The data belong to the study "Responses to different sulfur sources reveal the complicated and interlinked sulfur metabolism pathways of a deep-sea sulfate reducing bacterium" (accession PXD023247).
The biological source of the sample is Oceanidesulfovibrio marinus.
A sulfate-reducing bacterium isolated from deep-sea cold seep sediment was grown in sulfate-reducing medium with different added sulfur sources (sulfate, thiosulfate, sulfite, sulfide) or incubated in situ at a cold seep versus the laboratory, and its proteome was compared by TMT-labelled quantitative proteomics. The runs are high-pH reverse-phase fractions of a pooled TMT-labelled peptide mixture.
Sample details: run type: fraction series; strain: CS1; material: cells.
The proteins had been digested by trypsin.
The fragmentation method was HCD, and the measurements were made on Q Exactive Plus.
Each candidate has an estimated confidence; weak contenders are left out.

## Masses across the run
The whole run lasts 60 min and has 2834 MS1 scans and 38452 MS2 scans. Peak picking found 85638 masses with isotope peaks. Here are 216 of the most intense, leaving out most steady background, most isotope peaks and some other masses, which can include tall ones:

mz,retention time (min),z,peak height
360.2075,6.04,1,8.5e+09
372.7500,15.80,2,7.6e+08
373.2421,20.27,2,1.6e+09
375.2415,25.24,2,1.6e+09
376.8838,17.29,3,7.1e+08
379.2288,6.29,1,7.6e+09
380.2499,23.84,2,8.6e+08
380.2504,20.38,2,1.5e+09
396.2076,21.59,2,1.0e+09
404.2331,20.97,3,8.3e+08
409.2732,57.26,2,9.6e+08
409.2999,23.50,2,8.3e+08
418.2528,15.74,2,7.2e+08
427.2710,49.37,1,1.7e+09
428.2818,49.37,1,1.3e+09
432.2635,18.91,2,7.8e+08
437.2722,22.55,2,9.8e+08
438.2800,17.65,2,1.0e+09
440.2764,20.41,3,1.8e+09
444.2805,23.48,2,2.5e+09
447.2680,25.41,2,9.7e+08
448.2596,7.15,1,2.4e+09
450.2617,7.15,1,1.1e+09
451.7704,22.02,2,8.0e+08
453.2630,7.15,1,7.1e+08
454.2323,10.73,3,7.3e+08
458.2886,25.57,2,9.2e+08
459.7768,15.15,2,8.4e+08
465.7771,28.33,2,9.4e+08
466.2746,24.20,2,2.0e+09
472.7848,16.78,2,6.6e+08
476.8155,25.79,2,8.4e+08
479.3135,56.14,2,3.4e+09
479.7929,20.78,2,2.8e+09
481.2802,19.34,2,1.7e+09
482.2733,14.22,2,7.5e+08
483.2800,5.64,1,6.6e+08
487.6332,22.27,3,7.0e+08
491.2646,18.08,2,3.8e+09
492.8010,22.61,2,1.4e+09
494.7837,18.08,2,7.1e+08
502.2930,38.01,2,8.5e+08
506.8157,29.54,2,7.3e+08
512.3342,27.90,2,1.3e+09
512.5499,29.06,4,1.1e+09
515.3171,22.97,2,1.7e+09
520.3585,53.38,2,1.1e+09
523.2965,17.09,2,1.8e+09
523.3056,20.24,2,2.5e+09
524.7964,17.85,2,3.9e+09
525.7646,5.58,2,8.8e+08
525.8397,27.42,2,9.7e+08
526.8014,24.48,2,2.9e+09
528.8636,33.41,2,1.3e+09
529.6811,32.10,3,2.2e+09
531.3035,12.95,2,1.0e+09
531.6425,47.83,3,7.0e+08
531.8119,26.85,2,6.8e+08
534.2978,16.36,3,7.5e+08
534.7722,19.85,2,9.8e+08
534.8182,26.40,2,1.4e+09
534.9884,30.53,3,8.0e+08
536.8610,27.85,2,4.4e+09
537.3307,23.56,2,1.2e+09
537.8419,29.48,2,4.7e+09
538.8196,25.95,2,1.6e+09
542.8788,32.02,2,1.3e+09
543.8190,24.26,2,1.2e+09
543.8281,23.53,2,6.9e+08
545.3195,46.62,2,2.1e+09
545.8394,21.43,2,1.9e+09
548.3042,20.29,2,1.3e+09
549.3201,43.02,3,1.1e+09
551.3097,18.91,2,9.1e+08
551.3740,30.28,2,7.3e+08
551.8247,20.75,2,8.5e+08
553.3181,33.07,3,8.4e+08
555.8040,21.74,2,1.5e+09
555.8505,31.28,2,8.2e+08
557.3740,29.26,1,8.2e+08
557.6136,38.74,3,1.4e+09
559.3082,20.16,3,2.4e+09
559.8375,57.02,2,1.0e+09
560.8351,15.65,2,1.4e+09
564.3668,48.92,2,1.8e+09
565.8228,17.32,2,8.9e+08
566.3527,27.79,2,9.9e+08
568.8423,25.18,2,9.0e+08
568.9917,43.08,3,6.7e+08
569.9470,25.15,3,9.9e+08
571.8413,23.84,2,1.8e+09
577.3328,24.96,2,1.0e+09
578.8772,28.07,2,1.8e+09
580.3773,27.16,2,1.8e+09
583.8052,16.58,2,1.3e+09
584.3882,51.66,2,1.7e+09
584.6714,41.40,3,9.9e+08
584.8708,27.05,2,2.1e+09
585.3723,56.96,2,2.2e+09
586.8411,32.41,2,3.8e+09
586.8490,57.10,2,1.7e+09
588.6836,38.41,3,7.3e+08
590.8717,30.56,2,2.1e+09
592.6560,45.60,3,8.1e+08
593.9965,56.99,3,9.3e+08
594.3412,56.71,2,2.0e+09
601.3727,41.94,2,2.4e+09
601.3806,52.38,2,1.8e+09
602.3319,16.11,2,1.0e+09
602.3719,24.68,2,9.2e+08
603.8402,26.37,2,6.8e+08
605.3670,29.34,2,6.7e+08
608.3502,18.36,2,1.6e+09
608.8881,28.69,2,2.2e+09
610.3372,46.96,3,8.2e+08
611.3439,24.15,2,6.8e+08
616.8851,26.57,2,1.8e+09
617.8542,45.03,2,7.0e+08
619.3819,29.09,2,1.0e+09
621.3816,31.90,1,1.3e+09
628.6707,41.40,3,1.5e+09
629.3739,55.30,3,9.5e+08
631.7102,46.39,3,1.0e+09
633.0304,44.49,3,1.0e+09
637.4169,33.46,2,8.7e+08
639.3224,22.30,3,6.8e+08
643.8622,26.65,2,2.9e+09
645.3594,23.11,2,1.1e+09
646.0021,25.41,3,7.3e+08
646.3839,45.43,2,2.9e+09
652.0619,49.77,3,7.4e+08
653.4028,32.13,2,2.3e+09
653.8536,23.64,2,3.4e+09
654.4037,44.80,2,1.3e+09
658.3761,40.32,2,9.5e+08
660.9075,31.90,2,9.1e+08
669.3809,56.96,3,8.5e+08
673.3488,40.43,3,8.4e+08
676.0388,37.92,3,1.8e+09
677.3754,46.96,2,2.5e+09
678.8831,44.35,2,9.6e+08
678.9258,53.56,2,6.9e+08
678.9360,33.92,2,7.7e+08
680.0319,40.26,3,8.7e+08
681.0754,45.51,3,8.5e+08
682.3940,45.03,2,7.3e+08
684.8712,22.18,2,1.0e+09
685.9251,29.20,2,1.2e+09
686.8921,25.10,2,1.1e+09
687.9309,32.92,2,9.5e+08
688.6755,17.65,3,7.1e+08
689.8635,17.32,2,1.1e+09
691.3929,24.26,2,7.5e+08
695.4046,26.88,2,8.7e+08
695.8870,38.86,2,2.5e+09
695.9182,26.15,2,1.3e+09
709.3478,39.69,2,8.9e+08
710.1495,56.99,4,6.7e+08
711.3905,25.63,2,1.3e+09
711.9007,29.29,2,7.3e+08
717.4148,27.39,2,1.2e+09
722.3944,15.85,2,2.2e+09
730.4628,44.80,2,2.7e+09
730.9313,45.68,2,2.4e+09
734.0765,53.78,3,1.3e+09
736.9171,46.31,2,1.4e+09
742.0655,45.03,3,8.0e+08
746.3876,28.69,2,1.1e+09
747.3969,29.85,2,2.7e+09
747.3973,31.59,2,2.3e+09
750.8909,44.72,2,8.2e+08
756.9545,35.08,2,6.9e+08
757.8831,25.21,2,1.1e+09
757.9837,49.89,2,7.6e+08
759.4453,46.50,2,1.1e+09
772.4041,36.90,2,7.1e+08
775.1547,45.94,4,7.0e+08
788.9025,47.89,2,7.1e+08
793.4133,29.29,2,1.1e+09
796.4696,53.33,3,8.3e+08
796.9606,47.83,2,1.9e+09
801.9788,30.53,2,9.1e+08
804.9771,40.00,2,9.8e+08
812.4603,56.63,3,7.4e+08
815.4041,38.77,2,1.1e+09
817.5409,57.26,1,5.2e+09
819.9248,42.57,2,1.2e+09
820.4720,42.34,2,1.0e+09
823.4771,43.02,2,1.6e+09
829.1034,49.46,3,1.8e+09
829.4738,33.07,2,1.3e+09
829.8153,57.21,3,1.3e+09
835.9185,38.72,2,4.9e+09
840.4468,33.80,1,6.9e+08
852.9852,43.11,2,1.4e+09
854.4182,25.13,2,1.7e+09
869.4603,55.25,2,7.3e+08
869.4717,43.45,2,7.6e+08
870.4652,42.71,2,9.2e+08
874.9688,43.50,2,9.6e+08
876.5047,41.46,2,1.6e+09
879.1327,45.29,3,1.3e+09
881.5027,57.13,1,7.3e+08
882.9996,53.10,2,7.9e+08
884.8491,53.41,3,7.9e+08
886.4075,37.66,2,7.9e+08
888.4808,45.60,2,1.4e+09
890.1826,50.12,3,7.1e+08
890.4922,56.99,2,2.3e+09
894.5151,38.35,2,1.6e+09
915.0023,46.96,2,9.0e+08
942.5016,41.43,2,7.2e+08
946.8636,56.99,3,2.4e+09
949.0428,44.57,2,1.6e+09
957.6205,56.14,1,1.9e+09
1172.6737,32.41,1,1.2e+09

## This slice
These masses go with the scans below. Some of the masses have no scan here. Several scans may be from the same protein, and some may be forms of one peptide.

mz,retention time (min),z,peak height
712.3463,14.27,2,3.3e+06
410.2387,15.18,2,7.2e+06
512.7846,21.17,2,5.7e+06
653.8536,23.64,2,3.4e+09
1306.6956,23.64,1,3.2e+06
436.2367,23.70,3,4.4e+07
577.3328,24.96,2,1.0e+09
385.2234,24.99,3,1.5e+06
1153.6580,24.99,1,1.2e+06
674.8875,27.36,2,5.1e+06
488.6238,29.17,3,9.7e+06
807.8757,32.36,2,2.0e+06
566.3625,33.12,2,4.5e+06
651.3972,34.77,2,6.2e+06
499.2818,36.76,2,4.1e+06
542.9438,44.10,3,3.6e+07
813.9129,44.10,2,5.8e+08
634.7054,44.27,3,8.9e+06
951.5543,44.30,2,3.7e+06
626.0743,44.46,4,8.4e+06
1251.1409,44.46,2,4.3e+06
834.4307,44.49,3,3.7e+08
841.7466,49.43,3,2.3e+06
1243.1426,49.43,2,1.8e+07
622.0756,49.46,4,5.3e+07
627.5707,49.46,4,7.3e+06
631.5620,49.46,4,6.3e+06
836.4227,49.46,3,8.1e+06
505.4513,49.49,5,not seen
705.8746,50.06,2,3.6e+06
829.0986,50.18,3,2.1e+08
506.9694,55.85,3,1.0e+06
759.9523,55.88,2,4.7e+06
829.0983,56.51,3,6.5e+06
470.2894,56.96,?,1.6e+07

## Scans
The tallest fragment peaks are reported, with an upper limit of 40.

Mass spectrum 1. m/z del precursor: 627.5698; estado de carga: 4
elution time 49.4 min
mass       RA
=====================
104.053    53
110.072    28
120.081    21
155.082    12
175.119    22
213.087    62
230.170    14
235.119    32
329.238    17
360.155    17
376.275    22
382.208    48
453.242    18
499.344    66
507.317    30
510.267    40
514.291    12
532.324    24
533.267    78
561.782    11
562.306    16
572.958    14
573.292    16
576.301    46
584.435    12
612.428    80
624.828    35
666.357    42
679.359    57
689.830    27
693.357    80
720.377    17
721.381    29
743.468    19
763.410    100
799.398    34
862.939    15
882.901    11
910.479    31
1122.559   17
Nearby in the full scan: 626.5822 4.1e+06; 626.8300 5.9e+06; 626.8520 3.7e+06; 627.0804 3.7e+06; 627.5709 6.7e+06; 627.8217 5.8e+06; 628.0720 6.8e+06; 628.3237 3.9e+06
Peak annotations: 104.05 [imm M] | 110.07 [imm H] | 120.08 [imm F] | 155.08 [internal PG] | 175.12 [y1] | 213.09 [internal PD] | 230.17 [whole tag] | 235.12 [internal PH] | 329.24 [b1] | 360.16 [internal PDF] | 382.21 [y7²⁺] | 499.34 [b3] | 510.27 [y4] | 561.78 [y10²⁺] | 584.44 [a4] | 612.43 [b4] | 666.36 [y6] | 693.36 [b10²⁺] | 743.47 [b5] | 763.41 [y7] | 799.40 [b12²⁺] | 882.90 [y15²⁺] | 910.48 [y8] | 1122.56 [y10]
Candidate peptides:
1. (tmt)-VLGIMQEEPHPDFPGVSTFR with a sodium ion in place of a proton (+21.982 Da) (unlocalised) - fairly confident
Protein: Tripartite tricarboxylate transporter substrate binding protein (DQK91_02585, A0A6P1ZQS4)

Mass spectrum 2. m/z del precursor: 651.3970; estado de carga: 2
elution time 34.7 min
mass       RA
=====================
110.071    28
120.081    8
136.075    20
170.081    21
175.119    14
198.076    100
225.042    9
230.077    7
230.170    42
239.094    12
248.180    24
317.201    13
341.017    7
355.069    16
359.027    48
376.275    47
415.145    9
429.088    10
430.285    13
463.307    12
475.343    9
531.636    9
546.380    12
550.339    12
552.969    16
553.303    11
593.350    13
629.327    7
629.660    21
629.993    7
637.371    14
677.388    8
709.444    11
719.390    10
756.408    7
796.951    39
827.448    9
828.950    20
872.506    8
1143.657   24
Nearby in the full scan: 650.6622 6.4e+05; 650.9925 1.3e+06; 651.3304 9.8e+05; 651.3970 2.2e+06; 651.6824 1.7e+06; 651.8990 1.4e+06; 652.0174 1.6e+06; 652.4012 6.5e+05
Peak annotations: 136.08 [imm Y] | 230.17 [whole tag] | 317.20 [b1] | 376.28 [y1] | 430.29 [b2] | 475.34 [y2] | 546.38 [y3] | 593.35 [b3] | 709.44 [y4] | 756.41 [b4] | 827.45 [b5] | 872.51 [y5]
Candidate peptides:
1. (tmt)-SLYYAVK(tmt) - confident
Protein: (Fe-S)-binding protein (E8L03_01010, A0ABX6NBX8)

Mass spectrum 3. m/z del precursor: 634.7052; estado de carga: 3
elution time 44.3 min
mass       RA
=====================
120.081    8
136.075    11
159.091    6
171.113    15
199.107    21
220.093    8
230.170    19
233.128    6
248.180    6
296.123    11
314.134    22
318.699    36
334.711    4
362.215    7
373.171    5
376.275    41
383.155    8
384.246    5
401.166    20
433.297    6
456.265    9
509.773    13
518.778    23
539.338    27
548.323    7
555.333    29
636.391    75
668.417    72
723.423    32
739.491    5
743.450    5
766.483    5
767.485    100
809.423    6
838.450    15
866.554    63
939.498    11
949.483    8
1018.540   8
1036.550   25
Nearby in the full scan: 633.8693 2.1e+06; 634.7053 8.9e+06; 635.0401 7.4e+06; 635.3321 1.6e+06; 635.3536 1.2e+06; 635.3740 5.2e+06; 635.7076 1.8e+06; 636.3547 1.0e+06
Peak annotations: 136.08 [imm Y] | 171.11 [internal PT-CO] | 199.11 [internal PT] | 230.17 [whole tag] | 296.12 [internal PTD-H2O] | 314.13 [internal PTD] | 318.70 [y3²⁺] | 362.22 [y4²⁺] | 376.28 [y1] | 401.17 [internal PTDS] | 456.27 [b2] | 509.77 [y7-H2O²⁺] | 518.78 [y7²⁺] | 539.34 [y2] | 555.33 [b3] | 636.39 [y3] | 668.42 [b4] | 723.42 [y4] | 739.49 [a5] | 767.49 [b5] | 838.45 [y5] | 866.55 [b6] | 939.50 [y6] | 1018.54 [y7-H2O] | 1036.55 [y7]
Candidate peptides:
1. (tmt)-PEVLVVPTDSPYK(tmt) - confident
Protein: Tripartite tricarboxylate transporter substrate binding protein (DQK91_02585, A0A6P1ZQS4)

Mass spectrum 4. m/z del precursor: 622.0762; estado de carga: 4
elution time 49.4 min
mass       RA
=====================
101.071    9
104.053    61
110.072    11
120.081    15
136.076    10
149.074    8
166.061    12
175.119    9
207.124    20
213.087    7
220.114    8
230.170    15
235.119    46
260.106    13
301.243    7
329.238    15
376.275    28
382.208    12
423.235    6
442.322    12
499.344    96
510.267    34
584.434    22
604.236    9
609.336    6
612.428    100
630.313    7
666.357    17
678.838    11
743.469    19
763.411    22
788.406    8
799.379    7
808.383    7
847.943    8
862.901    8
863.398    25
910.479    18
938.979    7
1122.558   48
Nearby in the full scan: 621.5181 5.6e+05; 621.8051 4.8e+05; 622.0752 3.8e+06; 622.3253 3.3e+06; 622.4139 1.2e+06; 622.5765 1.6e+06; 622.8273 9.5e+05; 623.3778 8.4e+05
Against scan 1, this peptide measures about 21.97 Da lighter. Shared peaks include scan 1's b5, y1, y4, y6, y7, y7²⁺, y8 and y10. Moved by the same mass, divided by the ion's charge: scan 1's b12²⁺ to 788.41.
Peak annotations: 101.07 [imm Q] | 104.05 [imm M] | 110.07 [imm H] | 120.08 [imm F] | 175.12 [y1] | 207.12 [internal PH-CO] | 213.09 [internal PD] | 230.17 [whole tag] | 235.12 [internal PH] | 260.11 [internal MQ] | 301.24 [a1] | 329.24 [b1] | 382.21 [y7²⁺] | 423.24 [y3] | 442.32 [b2] | 499.34 [b3] | 510.27 [y4] | 584.43 [a4] | 609.34 [y5] | 612.43 [b4] | 630.31 [y11²⁺] | 666.36 [y6] | 678.84 [y12²⁺] | 743.47 [b5] | 763.41 [y7] | 788.41 [b12²⁺] | 862.90 [y15-H2O²⁺] | 863.40 [y15-NH3²⁺] | 910.48 [y8] | 938.98 [b15²⁺] | 1122.56 [y10]
Candidate peptides:
1. (tmt)-VLGIMQEEPHPDFPGVSTFR - confident
Protein: Tripartite tricarboxylate transporter substrate binding protein (DQK91_02585, A0A6P1ZQS4)

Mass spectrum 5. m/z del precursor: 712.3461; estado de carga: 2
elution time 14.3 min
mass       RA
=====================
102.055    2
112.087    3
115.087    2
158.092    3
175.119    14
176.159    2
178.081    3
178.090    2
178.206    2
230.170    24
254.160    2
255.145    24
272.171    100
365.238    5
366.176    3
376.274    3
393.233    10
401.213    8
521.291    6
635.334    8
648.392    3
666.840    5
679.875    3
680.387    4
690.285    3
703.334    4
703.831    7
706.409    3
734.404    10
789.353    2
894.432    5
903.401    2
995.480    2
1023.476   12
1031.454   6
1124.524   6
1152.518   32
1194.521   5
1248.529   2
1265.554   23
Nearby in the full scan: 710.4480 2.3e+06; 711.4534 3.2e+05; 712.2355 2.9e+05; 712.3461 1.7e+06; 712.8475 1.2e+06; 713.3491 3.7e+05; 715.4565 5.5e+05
Peak annotations: 102.06 [imm E] | 112.09 [imm R-NH3] | 158.09 [y1-NH3] | 175.12 [y1] | 230.17 [whole tag] | 254.16 [y2-H2O] | 255.15 [y2-NH3] | 272.17 [y2] | 365.24 [a1] | 393.23 [b1] | 401.21 [y3] | 521.29 [b2] | 635.33 [b3] | 690.29 [y5] | 703.33 [precursor-H2O²⁺] | 703.83 [precursor-NH3²⁺] | 706.41 [a4] | 734.40 [b4] | 789.35 [y6] | 894.43 [b5] | 903.40 [y7] | 995.48 [a6] | 1023.48 [b6] | 1031.45 [y8] | 1124.52 [a7] | 1152.52 [b7]
Candidate peptides:
1. (tmt)-YQNVC(cam)EEPR - confident
Protein: (Fe-S)-binding protein (E8L03_01010, A0ABX6NBX8)

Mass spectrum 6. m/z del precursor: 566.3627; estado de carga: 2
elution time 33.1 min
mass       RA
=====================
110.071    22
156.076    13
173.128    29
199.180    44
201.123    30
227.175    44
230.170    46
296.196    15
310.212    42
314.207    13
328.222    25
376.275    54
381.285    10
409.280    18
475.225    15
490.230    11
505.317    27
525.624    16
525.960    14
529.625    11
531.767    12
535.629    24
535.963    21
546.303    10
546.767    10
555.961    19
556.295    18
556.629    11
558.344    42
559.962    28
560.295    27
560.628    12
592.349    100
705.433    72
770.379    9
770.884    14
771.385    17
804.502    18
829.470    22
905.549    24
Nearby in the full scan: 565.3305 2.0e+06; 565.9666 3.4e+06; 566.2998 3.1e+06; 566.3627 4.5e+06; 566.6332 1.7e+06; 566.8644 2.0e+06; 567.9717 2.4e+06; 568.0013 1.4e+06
Peak annotations: 173.13 [internal TV-CO] | 199.18 [a2] | 201.12 [internal TV] | 227.18 [b2] | 230.17 [whole tag] | 296.20 [internal LTV-H2O] | 310.21 [b3-H2O] | 314.21 [internal LTV] | 328.22 [b3] | 376.28 [y1] | 409.28 [b4-H2O] | 505.32 [y2] | 592.35 [y3] | 705.43 [y4] | 804.50 [y5] | 905.55 [y6]
Candidate peptides:
1. ILTVLSEK(tmt) - confident
Protein: Large ribosomal subunit protein uL29 (rpmC, A0A6P1ZGC1)

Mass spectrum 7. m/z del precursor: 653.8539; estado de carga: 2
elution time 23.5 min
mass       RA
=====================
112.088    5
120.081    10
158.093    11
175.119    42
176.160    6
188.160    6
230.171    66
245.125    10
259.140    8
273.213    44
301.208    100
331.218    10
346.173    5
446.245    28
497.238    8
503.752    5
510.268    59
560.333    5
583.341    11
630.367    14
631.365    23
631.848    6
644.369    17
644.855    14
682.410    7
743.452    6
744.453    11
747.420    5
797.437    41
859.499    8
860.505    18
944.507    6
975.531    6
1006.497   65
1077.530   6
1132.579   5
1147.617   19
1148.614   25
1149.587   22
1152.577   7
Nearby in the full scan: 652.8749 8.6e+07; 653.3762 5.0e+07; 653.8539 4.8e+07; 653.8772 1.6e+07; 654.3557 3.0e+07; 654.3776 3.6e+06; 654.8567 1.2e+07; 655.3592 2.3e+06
Peak annotations: 112.09 [imm R-NH3] | 120.08 [imm F] | 158.09 [y1-NH3] | 175.12 [y1] | 230.17 [whole tag] | 245.13 [y2-NH3] | 273.21 [a1] | 301.21 [b1] | 346.17 [y3-NH3] | 497.24 [internal PGGAVD] | 503.75 [y10²⁺] | 510.27 [y4] | 583.34 [b5] | 682.41 [b6] | 797.44 [b7] | 944.51 [b8] | 1006.50 [y10] | 1132.58 [b10]
Candidate peptides:
1. (tmt)-APGGAVDFTSR - confident
Protein: Tripartite tricarboxylate transporter substrate binding protein (DQK91_02585, A0A6P1ZQS4)

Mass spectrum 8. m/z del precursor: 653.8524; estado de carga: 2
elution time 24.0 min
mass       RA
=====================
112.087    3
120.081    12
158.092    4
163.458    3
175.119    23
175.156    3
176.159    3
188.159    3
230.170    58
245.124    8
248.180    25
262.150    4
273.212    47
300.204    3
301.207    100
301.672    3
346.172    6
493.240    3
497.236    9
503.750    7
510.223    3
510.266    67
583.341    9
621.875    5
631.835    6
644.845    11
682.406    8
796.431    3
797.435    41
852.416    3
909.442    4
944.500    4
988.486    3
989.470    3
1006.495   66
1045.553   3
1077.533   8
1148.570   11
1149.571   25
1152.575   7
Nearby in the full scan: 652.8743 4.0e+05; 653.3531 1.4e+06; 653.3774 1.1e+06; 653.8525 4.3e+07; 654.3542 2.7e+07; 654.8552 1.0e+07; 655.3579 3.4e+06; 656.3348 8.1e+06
The same precursor as scan 7. Recurring here: that scan's b5, b6, b7, b8, y1, y4, y10 and y10²⁺.
Peak annotations: 112.09 [imm R-NH3] | 120.08 [imm F] | 158.09 [y1-NH3] | 175.12 [y1] | 230.17 [whole tag] | 245.12 [y2-NH3] | 262.15 [y2] | 273.21 [a1] | 301.21 [b1] | 346.17 [y3-NH3] | 493.24 [y4-NH3] | 497.24 [internal PGGAVD] | 503.75 [y10²⁺] | 510.27 [y4] | 583.34 [b5] | 644.85 [precursor-H2O²⁺] | 682.41 [b6] | 797.44 [b7] | 852.42 [y8] | 909.44 [y9] | 944.50 [b8] | 988.49 [y10-H2O] | 989.47 [y10-NH3] | 1006.50 [y10] | 1045.55 [b9]
Candidate peptides:
1. (tmt)-APGGAVDFTSR - confident
Protein: Tripartite tricarboxylate transporter substrate binding protein (DQK91_02585, A0A6P1ZQS4)

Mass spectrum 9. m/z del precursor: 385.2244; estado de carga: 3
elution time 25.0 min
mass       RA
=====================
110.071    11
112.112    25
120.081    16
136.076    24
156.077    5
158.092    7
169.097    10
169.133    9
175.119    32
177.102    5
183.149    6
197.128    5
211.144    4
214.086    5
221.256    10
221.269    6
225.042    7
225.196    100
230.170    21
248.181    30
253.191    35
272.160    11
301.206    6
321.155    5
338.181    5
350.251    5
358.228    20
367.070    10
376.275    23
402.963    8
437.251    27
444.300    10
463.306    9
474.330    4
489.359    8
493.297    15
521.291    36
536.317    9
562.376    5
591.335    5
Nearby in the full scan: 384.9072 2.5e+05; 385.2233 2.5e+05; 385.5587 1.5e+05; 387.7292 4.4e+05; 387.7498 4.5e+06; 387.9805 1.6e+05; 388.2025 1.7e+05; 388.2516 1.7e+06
Peak annotations: 136.08 [imm Y] | 158.09 [y1-NH3] | 175.12 [y1] | 230.17 [whole tag] | 301.21 [b1] | 321.16 [y2-NH3] | 338.18 [y2] | 358.23 [b2] | 437.25 [y3] | 493.30 [a3] | 521.29 [b3] | 536.32 [y4]
Candidate peptides:
1. (tmt)-AGYPVVYR - confident
Protein: Tripartite tricarboxylate transporter substrate binding protein (DQK91_02585, A0A6P1ZQS4)

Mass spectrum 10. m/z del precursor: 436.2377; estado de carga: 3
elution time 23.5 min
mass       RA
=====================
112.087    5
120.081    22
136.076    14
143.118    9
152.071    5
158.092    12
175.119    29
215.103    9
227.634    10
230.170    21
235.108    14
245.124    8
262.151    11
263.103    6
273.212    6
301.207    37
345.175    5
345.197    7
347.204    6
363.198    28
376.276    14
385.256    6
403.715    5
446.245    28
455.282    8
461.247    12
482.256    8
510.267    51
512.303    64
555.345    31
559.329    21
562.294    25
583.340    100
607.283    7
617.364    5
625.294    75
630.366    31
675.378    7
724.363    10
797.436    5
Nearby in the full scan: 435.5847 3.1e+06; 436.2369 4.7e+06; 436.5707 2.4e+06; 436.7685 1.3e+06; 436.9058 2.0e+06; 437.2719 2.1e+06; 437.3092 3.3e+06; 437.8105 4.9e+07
Same neutral mass as scan 8, in a different charge state and at about the same time. The peaks in common include scan 8's b1, b5, b7, y1, y2 and y4.
Peak annotations: 112.09 [imm R-NH3] | 120.08 [imm F] | 158.09 [y1-NH3] | 175.12 [y1] | 215.10 [internal VD] | 230.17 [whole tag] | 235.11 [internal DF-CO] | 245.12 [y2-NH3] | 262.15 [y2] | 263.10 [internal DF] | 273.21 [a1] | 301.21 [b1] | 363.20 [y3] | 455.28 [b3] | 510.27 [y4] | 512.30 [b4] | 555.35 [a5] | 583.34 [b5] | 607.28 [y5-H2O] | 625.29 [y5] | 724.36 [y6] | 797.44 [b7]
Candidate peptides:
1. (tmt)-APGGAVDFTSR - confident
Protein: Tripartite tricarboxylate transporter substrate binding protein (DQK91_02585, A0A6P1ZQS4)

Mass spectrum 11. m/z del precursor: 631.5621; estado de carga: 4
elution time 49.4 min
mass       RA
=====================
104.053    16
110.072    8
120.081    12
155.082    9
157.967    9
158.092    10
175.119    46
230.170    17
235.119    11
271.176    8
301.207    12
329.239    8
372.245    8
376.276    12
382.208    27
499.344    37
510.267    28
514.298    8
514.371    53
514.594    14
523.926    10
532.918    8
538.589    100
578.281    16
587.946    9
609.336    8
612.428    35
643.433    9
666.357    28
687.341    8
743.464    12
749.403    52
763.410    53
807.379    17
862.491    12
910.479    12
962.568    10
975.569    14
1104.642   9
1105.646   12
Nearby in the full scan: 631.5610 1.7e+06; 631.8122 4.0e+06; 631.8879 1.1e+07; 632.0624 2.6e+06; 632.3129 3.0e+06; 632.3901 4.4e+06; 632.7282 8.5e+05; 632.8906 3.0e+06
Relative to scan 4, the neutral mass is about 37.94 Da heavier. Recurring here: that scan's b5, y1, y4, y5, y6, y7, y7²⁺ and y8. Moved by the same mass, divided by the ion's charge: that scan's b12²⁺ to 807.38.
Peak annotations: 104.05 [imm M] | 110.07 [imm H] | 120.08 [imm F] | 155.08 [internal PG] | 158.09 [y1-NH3] | 175.12 [y1] | 230.17 [whole tag] | 235.12 [internal PH] | 329.24 [b1] | 382.21 [y7²⁺] | 499.34 [b3] | 510.27 [y4] | 609.34 [y5] | 612.43 [b4] | 666.36 [y6] | 743.46 [b5] | 763.41 [y7] | 807.38 [b12²⁺] | 910.48 [y8]
Candidate peptides:
1. (tmt)-VLGIMQEEPHPDFPGVSTFR with a calcium ion in place of two protons (+37.947 Da); the site is not settled - fairly confident
Protein: Tripartite tricarboxylate transporter substrate binding protein (DQK91_02585, A0A6P1ZQS4)

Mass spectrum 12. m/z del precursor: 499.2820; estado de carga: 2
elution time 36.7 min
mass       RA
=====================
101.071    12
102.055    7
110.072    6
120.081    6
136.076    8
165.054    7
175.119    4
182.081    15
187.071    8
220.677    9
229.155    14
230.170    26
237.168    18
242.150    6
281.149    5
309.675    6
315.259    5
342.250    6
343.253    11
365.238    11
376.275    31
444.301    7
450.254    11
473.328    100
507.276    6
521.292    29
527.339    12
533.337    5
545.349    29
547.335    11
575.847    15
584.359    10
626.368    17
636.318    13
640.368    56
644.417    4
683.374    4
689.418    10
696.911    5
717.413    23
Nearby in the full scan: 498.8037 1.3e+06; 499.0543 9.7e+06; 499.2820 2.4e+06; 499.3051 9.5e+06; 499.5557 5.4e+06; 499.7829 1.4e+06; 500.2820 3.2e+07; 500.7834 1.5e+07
Peak annotations: none
Candidate peptides: not identified

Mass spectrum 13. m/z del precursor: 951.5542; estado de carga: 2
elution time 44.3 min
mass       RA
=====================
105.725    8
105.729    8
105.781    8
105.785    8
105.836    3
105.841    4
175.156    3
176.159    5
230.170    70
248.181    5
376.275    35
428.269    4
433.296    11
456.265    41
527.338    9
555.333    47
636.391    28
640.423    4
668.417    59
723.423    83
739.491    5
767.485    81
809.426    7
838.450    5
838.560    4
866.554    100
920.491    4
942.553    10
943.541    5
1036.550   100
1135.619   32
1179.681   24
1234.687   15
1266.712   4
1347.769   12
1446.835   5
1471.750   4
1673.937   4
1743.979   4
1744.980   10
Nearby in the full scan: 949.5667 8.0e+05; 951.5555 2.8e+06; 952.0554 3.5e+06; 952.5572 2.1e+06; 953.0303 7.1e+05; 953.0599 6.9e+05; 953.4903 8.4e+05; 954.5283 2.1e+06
The same neutral mass as scan 3, at another charge and at about the same time. Recurring here: scan 3's b4, b5, b6, y1, y3, y4, y5 and y7.
Peak annotations: 230.17 [whole tag] | 376.28 [y1] | 428.27 [a2] | 456.27 [b2] | 527.34 [a3] | 555.33 [b3] | 636.39 [y3] | 640.42 [a4] | 668.42 [b4] | 723.42 [y4] | 739.49 [a5] | 767.49 [b5] | 838.45 [y5] | 838.56 [a6] | 866.55 [b6] | 942.55 [precursor-H2O²⁺] | 1036.55 [y7] | 1135.62 [y8] | 1179.68 [b9] | 1234.69 [y9] | 1266.71 [b10] | 1347.77 [y10] | 1446.84 [y11]
Candidate peptides:
1. (tmt)-PEVLVVPTDSPYK(tmt) - confident
Protein: Tripartite tricarboxylate transporter substrate binding protein (DQK91_02585, A0A6P1ZQS4)

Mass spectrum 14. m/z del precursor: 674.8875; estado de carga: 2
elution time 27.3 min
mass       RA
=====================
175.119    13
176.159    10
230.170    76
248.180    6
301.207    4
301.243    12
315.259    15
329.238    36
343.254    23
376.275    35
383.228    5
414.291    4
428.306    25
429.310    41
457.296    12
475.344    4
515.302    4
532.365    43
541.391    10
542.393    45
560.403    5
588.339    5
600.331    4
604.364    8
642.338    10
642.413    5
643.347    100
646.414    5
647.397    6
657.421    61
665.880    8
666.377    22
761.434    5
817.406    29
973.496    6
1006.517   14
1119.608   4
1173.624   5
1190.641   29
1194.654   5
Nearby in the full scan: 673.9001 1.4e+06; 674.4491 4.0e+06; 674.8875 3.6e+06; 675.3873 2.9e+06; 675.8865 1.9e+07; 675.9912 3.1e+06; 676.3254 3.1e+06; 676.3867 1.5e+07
Peak annotations: 230.17 [whole tag] | 315.26 [a1] | 343.25 [b1] | 376.28 [y1] | 457.30 [b2] | 475.34 [y2] | 532.37 [y3] | 588.34 [b3] | 647.40 [y4] | 665.88 [precursor-H2O²⁺] | 666.38 [precursor-NH3²⁺] | 761.43 [y5] | 817.41 [b5] | 973.50 [b7] | 1006.52 [y7]
Candidate peptides:
1. (tmt)-INMNDGVK(tmt) - confident
Protein: (Fe-S)-binding protein (E8L03_01010, A0ABX6NBX8)

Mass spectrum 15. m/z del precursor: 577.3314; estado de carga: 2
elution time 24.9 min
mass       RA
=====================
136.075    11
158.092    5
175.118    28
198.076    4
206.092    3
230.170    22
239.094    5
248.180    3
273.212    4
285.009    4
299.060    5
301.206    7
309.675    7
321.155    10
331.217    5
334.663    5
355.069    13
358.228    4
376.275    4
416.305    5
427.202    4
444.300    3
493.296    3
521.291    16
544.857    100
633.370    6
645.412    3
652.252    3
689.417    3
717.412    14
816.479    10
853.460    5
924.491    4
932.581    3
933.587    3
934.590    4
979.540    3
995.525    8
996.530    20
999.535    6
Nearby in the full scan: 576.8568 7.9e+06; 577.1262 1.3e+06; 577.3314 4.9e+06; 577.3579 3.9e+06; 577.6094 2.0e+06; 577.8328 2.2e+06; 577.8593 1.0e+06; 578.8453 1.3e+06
Same neutral mass as scan 9, in a different charge state and at about the same time. The peaks in common include that scan's b1, b2, b3 and y1.
Peak annotations: 136.08 [imm Y] | 158.09 [y1-NH3] | 175.12 [y1] | 230.17 [whole tag] | 273.21 [a1] | 301.21 [b1] | 321.16 [y2-NH3] | 358.23 [b2] | 493.30 [a3] | 521.29 [b3] | 633.37 [y5] | 689.42 [a5] | 717.41 [b5] | 816.48 [b6] | 853.46 [y7] | 979.54 [b7]
Candidate peptides:
1. (tmt)-AGYPVVYR - confident
Protein: Tripartite tricarboxylate transporter substrate binding protein (DQK91_02585, A0A6P1ZQS4)

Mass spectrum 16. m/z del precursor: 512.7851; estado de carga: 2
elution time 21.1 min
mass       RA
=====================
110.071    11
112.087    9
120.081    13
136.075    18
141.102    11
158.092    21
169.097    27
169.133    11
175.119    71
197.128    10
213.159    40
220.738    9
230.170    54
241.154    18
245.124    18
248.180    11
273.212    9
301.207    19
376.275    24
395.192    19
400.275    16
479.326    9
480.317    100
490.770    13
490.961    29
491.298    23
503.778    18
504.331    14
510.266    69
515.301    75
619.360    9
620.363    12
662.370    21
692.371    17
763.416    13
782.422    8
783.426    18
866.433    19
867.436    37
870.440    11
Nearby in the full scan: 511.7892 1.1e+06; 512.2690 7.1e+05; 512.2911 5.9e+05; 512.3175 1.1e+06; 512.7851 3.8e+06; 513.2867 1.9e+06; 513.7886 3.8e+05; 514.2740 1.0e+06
Compared with scan 8, the neutral mass is about 282.13 Da lighter. Recurring here: that scan's b1, y1 and y4. Shifted by that mass: scan 8's b6 to 400.28 (b2 here), b7 to 515.30 (b3 here), b8 to 662.37 (b4 here), b9 to 763.42 (b5 here).
Peak annotations: 112.09 [imm R-NH3] | 120.08 [imm F] | 158.09 [y1-NH3] | 175.12 [y1] | 230.17 [whole tag] | 245.12 [y2-NH3] | 273.21 [a1] | 301.21 [b1] | 400.28 [b2] | 503.78 [precursor-H2O²⁺] | 510.27 [y4] | 515.30 [b3] | 662.37 [b4] | 763.42 [b5]
Candidate peptides:
1. (tmt)-AVDFTSR - confident
Protein: Tripartite tricarboxylate transporter substrate binding protein (DQK91_02585, A0A6P1ZQS4)

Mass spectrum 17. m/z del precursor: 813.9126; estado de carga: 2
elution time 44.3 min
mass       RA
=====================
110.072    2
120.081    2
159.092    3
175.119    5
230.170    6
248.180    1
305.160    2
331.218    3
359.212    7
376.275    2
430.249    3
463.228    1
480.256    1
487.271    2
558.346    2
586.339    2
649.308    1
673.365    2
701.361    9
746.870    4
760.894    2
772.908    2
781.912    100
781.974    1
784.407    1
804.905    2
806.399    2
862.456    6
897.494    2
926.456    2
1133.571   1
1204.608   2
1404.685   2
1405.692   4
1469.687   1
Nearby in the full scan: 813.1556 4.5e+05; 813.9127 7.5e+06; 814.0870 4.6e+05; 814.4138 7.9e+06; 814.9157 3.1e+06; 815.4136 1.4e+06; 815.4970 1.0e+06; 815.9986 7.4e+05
Peak annotations: 120.08 [imm F] | 159.09 [imm W] | 175.12 [y1] | 230.17 [whole tag] | 305.16 [y2-NH3] | 331.22 [a1] | 359.21 [b1] | 430.25 [b2] | 463.23 [y4-NH3] | 480.26 [y4] | 487.27 [b3] | 558.35 [a4] | 586.34 [b4] | 649.31 [y5-NH3] | 701.36 [b5] | 781.91 [precursor-CH4SO²⁺] | 784.41 [b6-CH4SO] | 804.91 [precursor-H2O²⁺] | 862.46 [y7-CH4SO] | 926.46 [y7] | 1133.57 [y10-CH4SO] | 1204.61 [y11-CH4SO]
Candidate peptides:
1. (tmt)-EAGVDM(ox)LWGTFR - confident
Protein: Tripartite tricarboxylate transporter substrate binding protein (DQK91_02585, A0A6P1ZQS4)

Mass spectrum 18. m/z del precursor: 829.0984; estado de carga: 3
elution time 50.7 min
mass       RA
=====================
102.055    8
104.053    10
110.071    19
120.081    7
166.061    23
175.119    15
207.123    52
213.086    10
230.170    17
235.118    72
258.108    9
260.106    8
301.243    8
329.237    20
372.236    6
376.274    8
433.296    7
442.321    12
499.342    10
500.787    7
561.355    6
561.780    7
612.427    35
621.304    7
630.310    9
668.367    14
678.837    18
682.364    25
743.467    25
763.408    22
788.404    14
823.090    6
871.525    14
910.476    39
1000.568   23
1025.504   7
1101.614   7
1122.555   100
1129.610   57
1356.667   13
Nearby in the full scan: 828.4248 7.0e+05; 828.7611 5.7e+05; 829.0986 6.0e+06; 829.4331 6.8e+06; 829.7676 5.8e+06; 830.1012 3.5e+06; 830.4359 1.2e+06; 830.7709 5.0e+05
Same neutral mass as scan 4, at another charge. The peaks in common include scan 4's b5, b12²⁺, y1, y7, y8, y10, y11²⁺ and y12²⁺.
Peak annotations: 102.06 [imm E] | 104.05 [imm M] | 110.07 [imm H] | 120.08 [imm F] | 175.12 [y1] | 207.12 [internal PH-CO] | 213.09 [internal PD] | 230.17 [whole tag] | 235.12 [internal PH] | 258.11 [internal QE] | 260.11 [internal MQ] | 301.24 [a1] | 329.24 [b1] | 442.32 [b2] | 499.34 [b3] | 561.78 [y10²⁺] | 612.43 [b4] | 621.30 [y11-H2O²⁺] | 630.31 [y11²⁺] | 678.84 [y12²⁺] | 682.36 [b10²⁺] | 743.47 [b5] | 763.41 [y7] | 788.40 [b12²⁺] | 823.09 [precursor-H2O³⁺] | 871.53 [b6] | 910.48 [y8] | 1000.57 [b7] | 1025.50 [y9] | 1101.61 [a8] | 1122.56 [y10] | 1129.61 [b8] | 1356.67 [y12]
Candidate peptides:
1. (tmt)-VLGIMQEEPHPDFPGVSTFR - confident
Protein: Tripartite tricarboxylate transporter substrate binding protein (DQK91_02585, A0A6P1ZQS4)

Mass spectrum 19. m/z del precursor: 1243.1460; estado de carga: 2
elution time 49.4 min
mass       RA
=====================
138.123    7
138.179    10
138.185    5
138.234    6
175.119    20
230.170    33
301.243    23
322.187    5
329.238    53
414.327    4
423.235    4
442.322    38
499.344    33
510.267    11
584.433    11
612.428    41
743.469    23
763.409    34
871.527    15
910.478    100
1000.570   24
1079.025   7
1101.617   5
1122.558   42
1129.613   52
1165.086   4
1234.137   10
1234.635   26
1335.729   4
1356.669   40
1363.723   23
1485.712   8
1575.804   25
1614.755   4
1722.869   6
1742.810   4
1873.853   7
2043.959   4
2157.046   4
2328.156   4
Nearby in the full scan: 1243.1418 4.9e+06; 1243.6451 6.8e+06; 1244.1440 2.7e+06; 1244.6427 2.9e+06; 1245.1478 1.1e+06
The same neutral mass as scan 4, at another charge and at about the same time. The peaks in common include that scan's b4, b5, y1, y3, y4, y7, y8 and y10.
Peak annotations: 175.12 [y1] | 230.17 [whole tag] | 301.24 [a1] | 322.19 [y2] | 329.24 [b1] | 414.33 [a2] | 423.24 [y3] | 442.32 [b2] | 499.34 [b3] | 510.27 [y4] | 584.43 [a4] | 612.43 [b4] | 743.47 [b5] | 763.41 [y7] | 871.53 [b6] | 910.48 [y8] | 1000.57 [b7] | 1079.03 [y19²⁺] | 1101.62 [a8] | 1122.56 [y10] | 1129.61 [b8] | 1234.14 [precursor-H2O²⁺] | 1234.64 [precursor-NH3²⁺] | 1335.73 [a10] | 1356.67 [y12] | 1363.72 [b10] | 1485.71 [y13] | 1575.80 [b12] | 1614.76 [y14] | 1722.87 [b13] | 1742.81 [y15] | 1873.85 [y16] | 2043.96 [y18] | 2157.05 [y19]
Candidate peptides:
1. (tmt)-VLGIMQEEPHPDFPGVSTFR - confident
Protein: Tripartite tricarboxylate transporter substrate binding protein (DQK91_02585, A0A6P1ZQS4)

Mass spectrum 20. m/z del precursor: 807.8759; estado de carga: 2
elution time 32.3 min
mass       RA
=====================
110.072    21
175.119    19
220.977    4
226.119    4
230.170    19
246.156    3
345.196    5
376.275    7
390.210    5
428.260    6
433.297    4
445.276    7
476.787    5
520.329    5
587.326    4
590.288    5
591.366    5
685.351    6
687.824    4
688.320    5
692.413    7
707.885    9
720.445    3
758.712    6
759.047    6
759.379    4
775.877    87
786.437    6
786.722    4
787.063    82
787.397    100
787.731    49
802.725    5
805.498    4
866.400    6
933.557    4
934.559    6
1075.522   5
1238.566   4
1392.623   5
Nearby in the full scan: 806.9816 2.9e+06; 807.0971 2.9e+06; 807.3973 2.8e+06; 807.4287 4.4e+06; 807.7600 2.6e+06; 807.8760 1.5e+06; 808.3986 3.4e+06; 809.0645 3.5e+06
Peak annotations: 175.12 [y1] | 230.17 [whole tag] | 390.21 [y3] | 590.29 [y5] | 685.35 [b4-CH4SO] | 775.88 [precursor-CH4SO²⁺] | 866.40 [y7]
Candidate peptides:
1. (tmt)-M(ox)WADFEAETNR - fairly confident
Protein: (Fe-S)-binding protein (E8L03_01010, A0ABX6NBX8)
Probable co-eluting peptide: (tmt)-FAM(ox)ASEEPQHIQLTASGK(tmt) (3+, m/z 807.10): 376.28 [y1] | 433.30 [y2] | 520.33 [y3] | 591.37 [y4] | 692.41 [y5] | 805.50 [y6] | 933.56 [y7]

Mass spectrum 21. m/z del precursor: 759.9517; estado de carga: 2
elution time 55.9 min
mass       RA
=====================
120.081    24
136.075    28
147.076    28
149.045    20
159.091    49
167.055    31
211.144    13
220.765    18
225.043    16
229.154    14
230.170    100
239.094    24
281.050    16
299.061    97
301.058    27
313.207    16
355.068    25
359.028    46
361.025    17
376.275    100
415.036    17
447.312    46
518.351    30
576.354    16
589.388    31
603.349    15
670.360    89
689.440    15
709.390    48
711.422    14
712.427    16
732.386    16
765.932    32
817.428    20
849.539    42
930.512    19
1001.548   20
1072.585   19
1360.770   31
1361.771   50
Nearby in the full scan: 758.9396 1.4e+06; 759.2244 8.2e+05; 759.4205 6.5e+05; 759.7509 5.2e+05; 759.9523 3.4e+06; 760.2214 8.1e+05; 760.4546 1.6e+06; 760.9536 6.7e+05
Peak annotations: 120.08 [imm F] | 230.17 [whole tag] | 313.21 [b1] | 376.28 [y1] | 447.31 [y2] | 518.35 [y3] | 589.39 [y4] | 670.36 [b4] | 817.43 [b5] | 849.54 [y6] | 930.51 [b6] | 1001.55 [b7] | 1072.59 [b8]
Candidate peptides:
1. (tmt)-T(-h2o)LEDFLAAAK(tmt) - fairly confident
Protein: Tripartite tricarboxylate transporter substrate binding protein (DQK91_02585, A0A6P1ZQS4)

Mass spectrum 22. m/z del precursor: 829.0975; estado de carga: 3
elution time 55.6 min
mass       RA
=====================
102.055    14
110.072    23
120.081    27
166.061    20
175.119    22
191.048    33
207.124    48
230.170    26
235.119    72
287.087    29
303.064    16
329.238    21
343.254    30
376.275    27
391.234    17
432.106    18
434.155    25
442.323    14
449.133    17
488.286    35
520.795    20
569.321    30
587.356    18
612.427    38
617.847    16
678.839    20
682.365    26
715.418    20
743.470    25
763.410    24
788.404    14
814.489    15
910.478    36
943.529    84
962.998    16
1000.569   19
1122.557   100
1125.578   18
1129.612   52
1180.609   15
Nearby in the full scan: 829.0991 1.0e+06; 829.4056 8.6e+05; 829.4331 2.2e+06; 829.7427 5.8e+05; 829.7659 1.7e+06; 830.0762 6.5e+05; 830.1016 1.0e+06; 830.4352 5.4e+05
Same precursor as scan 18, but 5 min later. Recurring here: scan 18's b8, b10²⁺, b12²⁺, y1, y7, y8, y10 and y12²⁺.
Peak annotations: 102.06 [imm E] | 110.07 [imm H] | 120.08 [imm F] | 175.12 [y1] | 207.12 [internal PH-CO] | 230.17 [whole tag] | 235.12 [internal PH] | 329.24 [b1] | 442.32 [b2] | 612.43 [b4] | 678.84 [y12²⁺] | 682.37 [b10²⁺] | 743.47 [b5] | 763.41 [y7] | 788.40 [b12²⁺] | 910.48 [y8] | 1000.57 [b7] | 1122.56 [y10] | 1129.61 [b8]
Candidate peptides:
1. (tmt)-VLGIMQEEPHPDFPGVSTFR - confident
Protein: Tripartite tricarboxylate transporter substrate binding protein (DQK91_02585, A0A6P1ZQS4)

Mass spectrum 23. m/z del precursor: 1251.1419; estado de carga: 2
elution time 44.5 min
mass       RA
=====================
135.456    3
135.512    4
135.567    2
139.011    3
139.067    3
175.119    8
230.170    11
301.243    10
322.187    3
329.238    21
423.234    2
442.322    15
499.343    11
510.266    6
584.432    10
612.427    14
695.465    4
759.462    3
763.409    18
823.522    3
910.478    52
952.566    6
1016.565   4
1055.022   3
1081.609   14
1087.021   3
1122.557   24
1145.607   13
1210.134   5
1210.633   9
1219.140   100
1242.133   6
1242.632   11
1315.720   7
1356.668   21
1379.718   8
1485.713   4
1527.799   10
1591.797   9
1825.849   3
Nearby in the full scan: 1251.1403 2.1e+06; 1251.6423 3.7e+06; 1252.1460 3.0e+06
Relative to scan 19, the neutral mass is about 15.99 Da heavier. The peaks in common include scan 19's y2, y3, y4, y7, y8, y10, y12 and y13. Moved by the same mass: that scan's b5 to 759.46, b7 to 1016.57, b8 to 1145.61, b10 to 1379.72, b12 to 1591.80.
Peak annotations: 175.12 [y1] | 230.17 [whole tag] | 301.24 [a1] | 322.19 [y2] | 329.24 [b1] | 423.23 [y3] | 442.32 [b2] | 499.34 [b3] | 510.27 [y4] | 584.43 [a4] | 612.43 [b4] | 695.47 [b5-CH4SO] | 759.46 [b5] | 763.41 [y7] | 823.52 [b6-CH4SO] | 910.48 [y8] | 952.57 [b7-CH4SO] | 1016.57 [b7] | 1055.02 [y19-CH4SO²⁺] | 1081.61 [b8-CH4SO] | 1087.02 [y19²⁺] | 1122.56 [y10] | 1145.61 [b8] | 1219.14 [precursor-CH4SO²⁺] | 1242.13 [precursor-H2O²⁺] | 1242.63 [precursor-NH3²⁺] | 1315.72 [b10-CH4SO] | 1356.67 [y12] | 1379.72 [b10] | 1485.71 [y13] | 1527.80 [b12-CH4SO] | 1591.80 [b12] | 1825.85 [y16-CH4SO]
Candidate peptides:
1. (tmt)-VLGIM(ox)QEEPHPDFPGVSTFR - confident
Protein: Tripartite tricarboxylate transporter substrate binding protein (DQK91_02585, A0A6P1ZQS4)

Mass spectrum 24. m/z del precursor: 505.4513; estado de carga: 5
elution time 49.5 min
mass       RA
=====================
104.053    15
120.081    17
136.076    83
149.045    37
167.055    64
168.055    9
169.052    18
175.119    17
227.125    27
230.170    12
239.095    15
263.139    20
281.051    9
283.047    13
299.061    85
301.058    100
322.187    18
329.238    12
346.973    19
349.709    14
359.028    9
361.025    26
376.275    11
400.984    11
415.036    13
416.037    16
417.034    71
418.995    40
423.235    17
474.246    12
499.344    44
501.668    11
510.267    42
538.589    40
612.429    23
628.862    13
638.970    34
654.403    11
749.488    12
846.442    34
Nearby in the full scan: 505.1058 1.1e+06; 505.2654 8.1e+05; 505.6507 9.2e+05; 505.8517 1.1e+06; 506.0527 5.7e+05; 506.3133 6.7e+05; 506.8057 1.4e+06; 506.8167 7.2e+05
Peak annotations: 104.05 [imm M] | 120.08 [imm F] | 175.12 [y1] | 230.17 [whole tag] | 322.19 [y2] | 329.24 [b1] | 423.24 [y3] | 499.34 [b3] | 510.27 [y4] | 612.43 [b4]
Candidate peptides:
1. (tmt)-VLGIMQEEPHPDFPGVSTFR + a calcium ion in place of two protons (+37.947 Da) (site open) - tentative
Protein: Tripartite tricarboxylate transporter substrate binding protein (DQK91_02585, A0A6P1ZQS4), if the peptide is right

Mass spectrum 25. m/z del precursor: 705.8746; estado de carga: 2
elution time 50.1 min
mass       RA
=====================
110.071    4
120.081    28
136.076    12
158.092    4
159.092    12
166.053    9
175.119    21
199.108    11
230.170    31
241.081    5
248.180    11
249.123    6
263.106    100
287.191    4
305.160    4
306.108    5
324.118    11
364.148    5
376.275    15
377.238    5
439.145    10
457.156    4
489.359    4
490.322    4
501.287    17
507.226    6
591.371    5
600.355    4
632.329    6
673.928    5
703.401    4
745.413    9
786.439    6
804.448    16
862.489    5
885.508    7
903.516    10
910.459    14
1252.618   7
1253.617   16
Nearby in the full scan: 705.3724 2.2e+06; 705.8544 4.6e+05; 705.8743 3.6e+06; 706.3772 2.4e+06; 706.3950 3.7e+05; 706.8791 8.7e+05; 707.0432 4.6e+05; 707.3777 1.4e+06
Peak annotations: 120.08 [imm F] | 158.09 [y1-NH3] | 159.09 [imm W] | 175.12 [y1] | 230.17 [whole tag] | 287.19 [b1] | 305.16 [y2-NH3] | 501.29 [b3] | 632.33 [b4] | 745.41 [b5] | 910.46 [y7]
Candidate peptides:
1. (tmt)-GVDMLWGTFR - confident
Protein: Tripartite tricarboxylate transporter substrate binding protein (DQK91_02585, A0A6P1ZQS4)

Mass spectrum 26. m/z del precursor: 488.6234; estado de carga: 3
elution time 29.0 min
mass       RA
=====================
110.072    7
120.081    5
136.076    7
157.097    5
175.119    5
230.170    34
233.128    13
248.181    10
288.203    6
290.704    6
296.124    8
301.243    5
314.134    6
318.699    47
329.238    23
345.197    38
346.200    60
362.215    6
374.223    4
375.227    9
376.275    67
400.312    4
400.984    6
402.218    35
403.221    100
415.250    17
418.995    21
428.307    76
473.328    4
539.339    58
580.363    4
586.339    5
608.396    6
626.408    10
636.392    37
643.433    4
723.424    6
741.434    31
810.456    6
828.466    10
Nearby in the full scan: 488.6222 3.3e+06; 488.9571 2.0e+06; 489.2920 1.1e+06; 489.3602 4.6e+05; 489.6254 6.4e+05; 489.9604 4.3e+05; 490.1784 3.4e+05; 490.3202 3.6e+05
Against scan 3, the neutral mass is about 438.25 Da lighter. Recurring here: scan 3's y1, y2, y3, y3²⁺, y4 and y4²⁺. Moved by the same mass: that scan's b5 to 329.24 (b1 here), b6 to 428.31 (b2 here).
Peak annotations: 136.08 [imm Y] | 230.17 [whole tag] | 296.12 [internal PTD-H2O] | 301.24 [a1] | 314.13 [internal PTD] | 318.70 [y3²⁺] | 329.24 [b1] | 362.22 [y4²⁺] | 376.28 [y1] | 400.31 [a2] | 428.31 [b2] | 539.34 [y2] | 608.40 [b4-H2O] | 626.41 [b4] | 636.39 [y3] | 723.42 [y4] | 741.43 [b5] | 810.46 [b6-H2O] | 828.47 [b6]
Candidate peptides:
1. (tmt)-VVPTDSPYK(tmt) - confident
Protein: Tripartite tricarboxylate transporter substrate binding protein (DQK91_02585, A0A6P1ZQS4)

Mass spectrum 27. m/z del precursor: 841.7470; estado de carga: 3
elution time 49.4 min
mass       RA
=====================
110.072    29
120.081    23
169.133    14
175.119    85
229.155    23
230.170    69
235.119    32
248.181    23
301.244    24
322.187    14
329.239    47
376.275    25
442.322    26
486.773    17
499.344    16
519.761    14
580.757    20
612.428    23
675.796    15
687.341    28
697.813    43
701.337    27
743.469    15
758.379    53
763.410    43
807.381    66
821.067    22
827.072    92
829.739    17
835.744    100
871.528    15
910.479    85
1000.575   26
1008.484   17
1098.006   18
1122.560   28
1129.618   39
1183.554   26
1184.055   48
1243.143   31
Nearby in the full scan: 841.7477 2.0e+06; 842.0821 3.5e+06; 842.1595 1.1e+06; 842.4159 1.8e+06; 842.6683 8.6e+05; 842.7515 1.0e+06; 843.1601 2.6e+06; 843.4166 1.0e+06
Peak annotations: none
Candidate peptides: no confident match

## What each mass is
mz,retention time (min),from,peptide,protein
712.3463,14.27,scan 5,(tmt)-YQNVC(cam)EEPR,(Fe-S)-binding protein (A0ABX6NBX8)
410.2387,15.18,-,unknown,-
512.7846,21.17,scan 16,(tmt)-AVDFTSR,Tripartite tricarboxylate transporter substrate binding protein (A0A6P1ZQS4)
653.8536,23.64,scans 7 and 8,(tmt)-APGGAVDFTSR,Tripartite tricarboxylate transporter substrate binding protein (A0A6P1ZQS4)
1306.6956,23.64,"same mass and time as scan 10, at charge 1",(tmt)-APGGAVDFTSR,Tripartite tricarboxylate transporter substrate binding protein (A0A6P1ZQS4)
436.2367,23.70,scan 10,(tmt)-APGGAVDFTSR,Tripartite tricarboxylate transporter substrate binding protein (A0A6P1ZQS4)
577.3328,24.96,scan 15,(tmt)-AGYPVVYR,Tripartite tricarboxylate transporter substrate binding protein (A0A6P1ZQS4)
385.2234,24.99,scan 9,(tmt)-AGYPVVYR,Tripartite tricarboxylate transporter substrate binding protein (A0A6P1ZQS4)
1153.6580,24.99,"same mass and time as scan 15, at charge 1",(tmt)-AGYPVVYR,Tripartite tricarboxylate transporter substrate binding protein (A0A6P1ZQS4)
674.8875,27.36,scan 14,(tmt)-INMNDGVK(tmt),(Fe-S)-binding protein (A0ABX6NBX8)
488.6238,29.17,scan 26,(tmt)-VVPTDSPYK(tmt),Tripartite tricarboxylate transporter substrate binding protein (A0A6P1ZQS4)
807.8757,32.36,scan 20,(tmt)-M(ox)WADFEAETNR,(Fe-S)-binding protein (A0ABX6NBX8)
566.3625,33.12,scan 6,ILTVLSEK(tmt),rpmC
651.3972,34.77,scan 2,(tmt)-SLYYAVK(tmt),(Fe-S)-binding protein (A0ABX6NBX8)
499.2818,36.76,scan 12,unknown,-
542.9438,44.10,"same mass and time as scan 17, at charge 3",(tmt)-EAGVDM(ox)LWGTFR,Tripartite tricarboxylate transporter substrate binding protein (A0A6P1ZQS4)
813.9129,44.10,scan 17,(tmt)-EAGVDM(ox)LWGTFR,Tripartite tricarboxylate transporter substrate binding protein (A0A6P1ZQS4)
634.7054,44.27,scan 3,(tmt)-PEVLVVPTDSPYK(tmt),Tripartite tricarboxylate transporter substrate binding protein (A0A6P1ZQS4)
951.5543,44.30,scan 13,(tmt)-PEVLVVPTDSPYK(tmt),Tripartite tricarboxylate transporter substrate binding protein (A0A6P1ZQS4)
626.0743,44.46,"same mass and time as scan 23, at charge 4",(tmt)-VLGIM(ox)QEEPHPDFPGVSTFR,Tripartite tricarboxylate transporter substrate binding protein (A0A6P1ZQS4)
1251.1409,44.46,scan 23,(tmt)-VLGIM(ox)QEEPHPDFPGVSTFR,Tripartite tricarboxylate transporter substrate binding protein (A0A6P1ZQS4)
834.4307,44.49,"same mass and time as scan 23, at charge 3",(tmt)-VLGIM(ox)QEEPHPDFPGVSTFR,Tripartite tricarboxylate transporter substrate binding protein (A0A6P1ZQS4)
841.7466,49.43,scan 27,unknown,-
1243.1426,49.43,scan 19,(tmt)-VLGIMQEEPHPDFPGVSTFR,Tripartite tricarboxylate transporter substrate binding protein (A0A6P1ZQS4)
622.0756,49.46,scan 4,(tmt)-VLGIMQEEPHPDFPGVSTFR,Tripartite tricarboxylate transporter substrate binding protein (A0A6P1ZQS4)
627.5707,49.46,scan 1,"(tmt)-VLGIMQEEPHPDFPGVSTFR, carrying a sodium ion in place of a proton (+21.982 Da) at an undetermined site",Tripartite tricarboxylate transporter substrate binding protein (A0A6P1ZQS4)
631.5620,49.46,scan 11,"(tmt)-VLGIMQEEPHPDFPGVSTFR plus a calcium ion in place of two protons (+37.947 Da), site not determined",Tripartite tricarboxylate transporter substrate binding protein (A0A6P1ZQS4)
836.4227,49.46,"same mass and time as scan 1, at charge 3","(tmt)-VLGIMQEEPHPDFPGVSTFR plus a sodium ion in place of a proton (+21.982 Da), site not determined",Tripartite tricarboxylate transporter substrate binding protein (A0A6P1ZQS4)
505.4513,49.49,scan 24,(tmt)-VLGIMQEEPHPDFPGVSTFR with a calcium ion in place of two protons (+37.947 Da) (unlocalised) (only a guess),"Tripartite tricarboxylate transporter substrate binding protein (A0A6P1ZQS4), if the peptide is right"
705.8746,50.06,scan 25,(tmt)-GVDMLWGTFR,Tripartite tricarboxylate transporter substrate binding protein (A0A6P1ZQS4)
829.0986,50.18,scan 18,(tmt)-VLGIMQEEPHPDFPGVSTFR,Tripartite tricarboxylate transporter substrate binding protein (A0A6P1ZQS4)
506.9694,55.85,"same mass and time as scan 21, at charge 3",(tmt)-T(-h2o)LEDFLAAAK(tmt),Tripartite tricarboxylate transporter substrate binding protein (A0A6P1ZQS4)
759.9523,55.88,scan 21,(tmt)-T(-h2o)LEDFLAAAK(tmt),Tripartite tricarboxylate transporter substrate binding protein (A0A6P1ZQS4)
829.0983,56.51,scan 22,(tmt)-VLGIMQEEPHPDFPGVSTFR,Tripartite tricarboxylate transporter substrate binding protein (A0A6P1ZQS4)
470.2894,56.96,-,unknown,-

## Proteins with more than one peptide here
- Scans 1, 3, 4, 7, 8, 9, 10, 11, 13, 15, 16, 17, 18, 19, 21, 22, 23, 25 and 26: 9 peptides of Tripartite tricarboxylate transporter substrate binding protein (DQK91_02585, A0A6P1ZQS4). These scans cover residues 39-49, 124-146, 217-248 and 284-291 of its 316 residues. Scan 24 may belong here too.
- Scans 2, 5, 14 and 20: 4 peptides of (Fe-S)-binding protein (E8L03_01010, A0ABX6NBX8). These scans cover residues 51-57, 291-299, 330-340 and 366-373 of its 394 residues.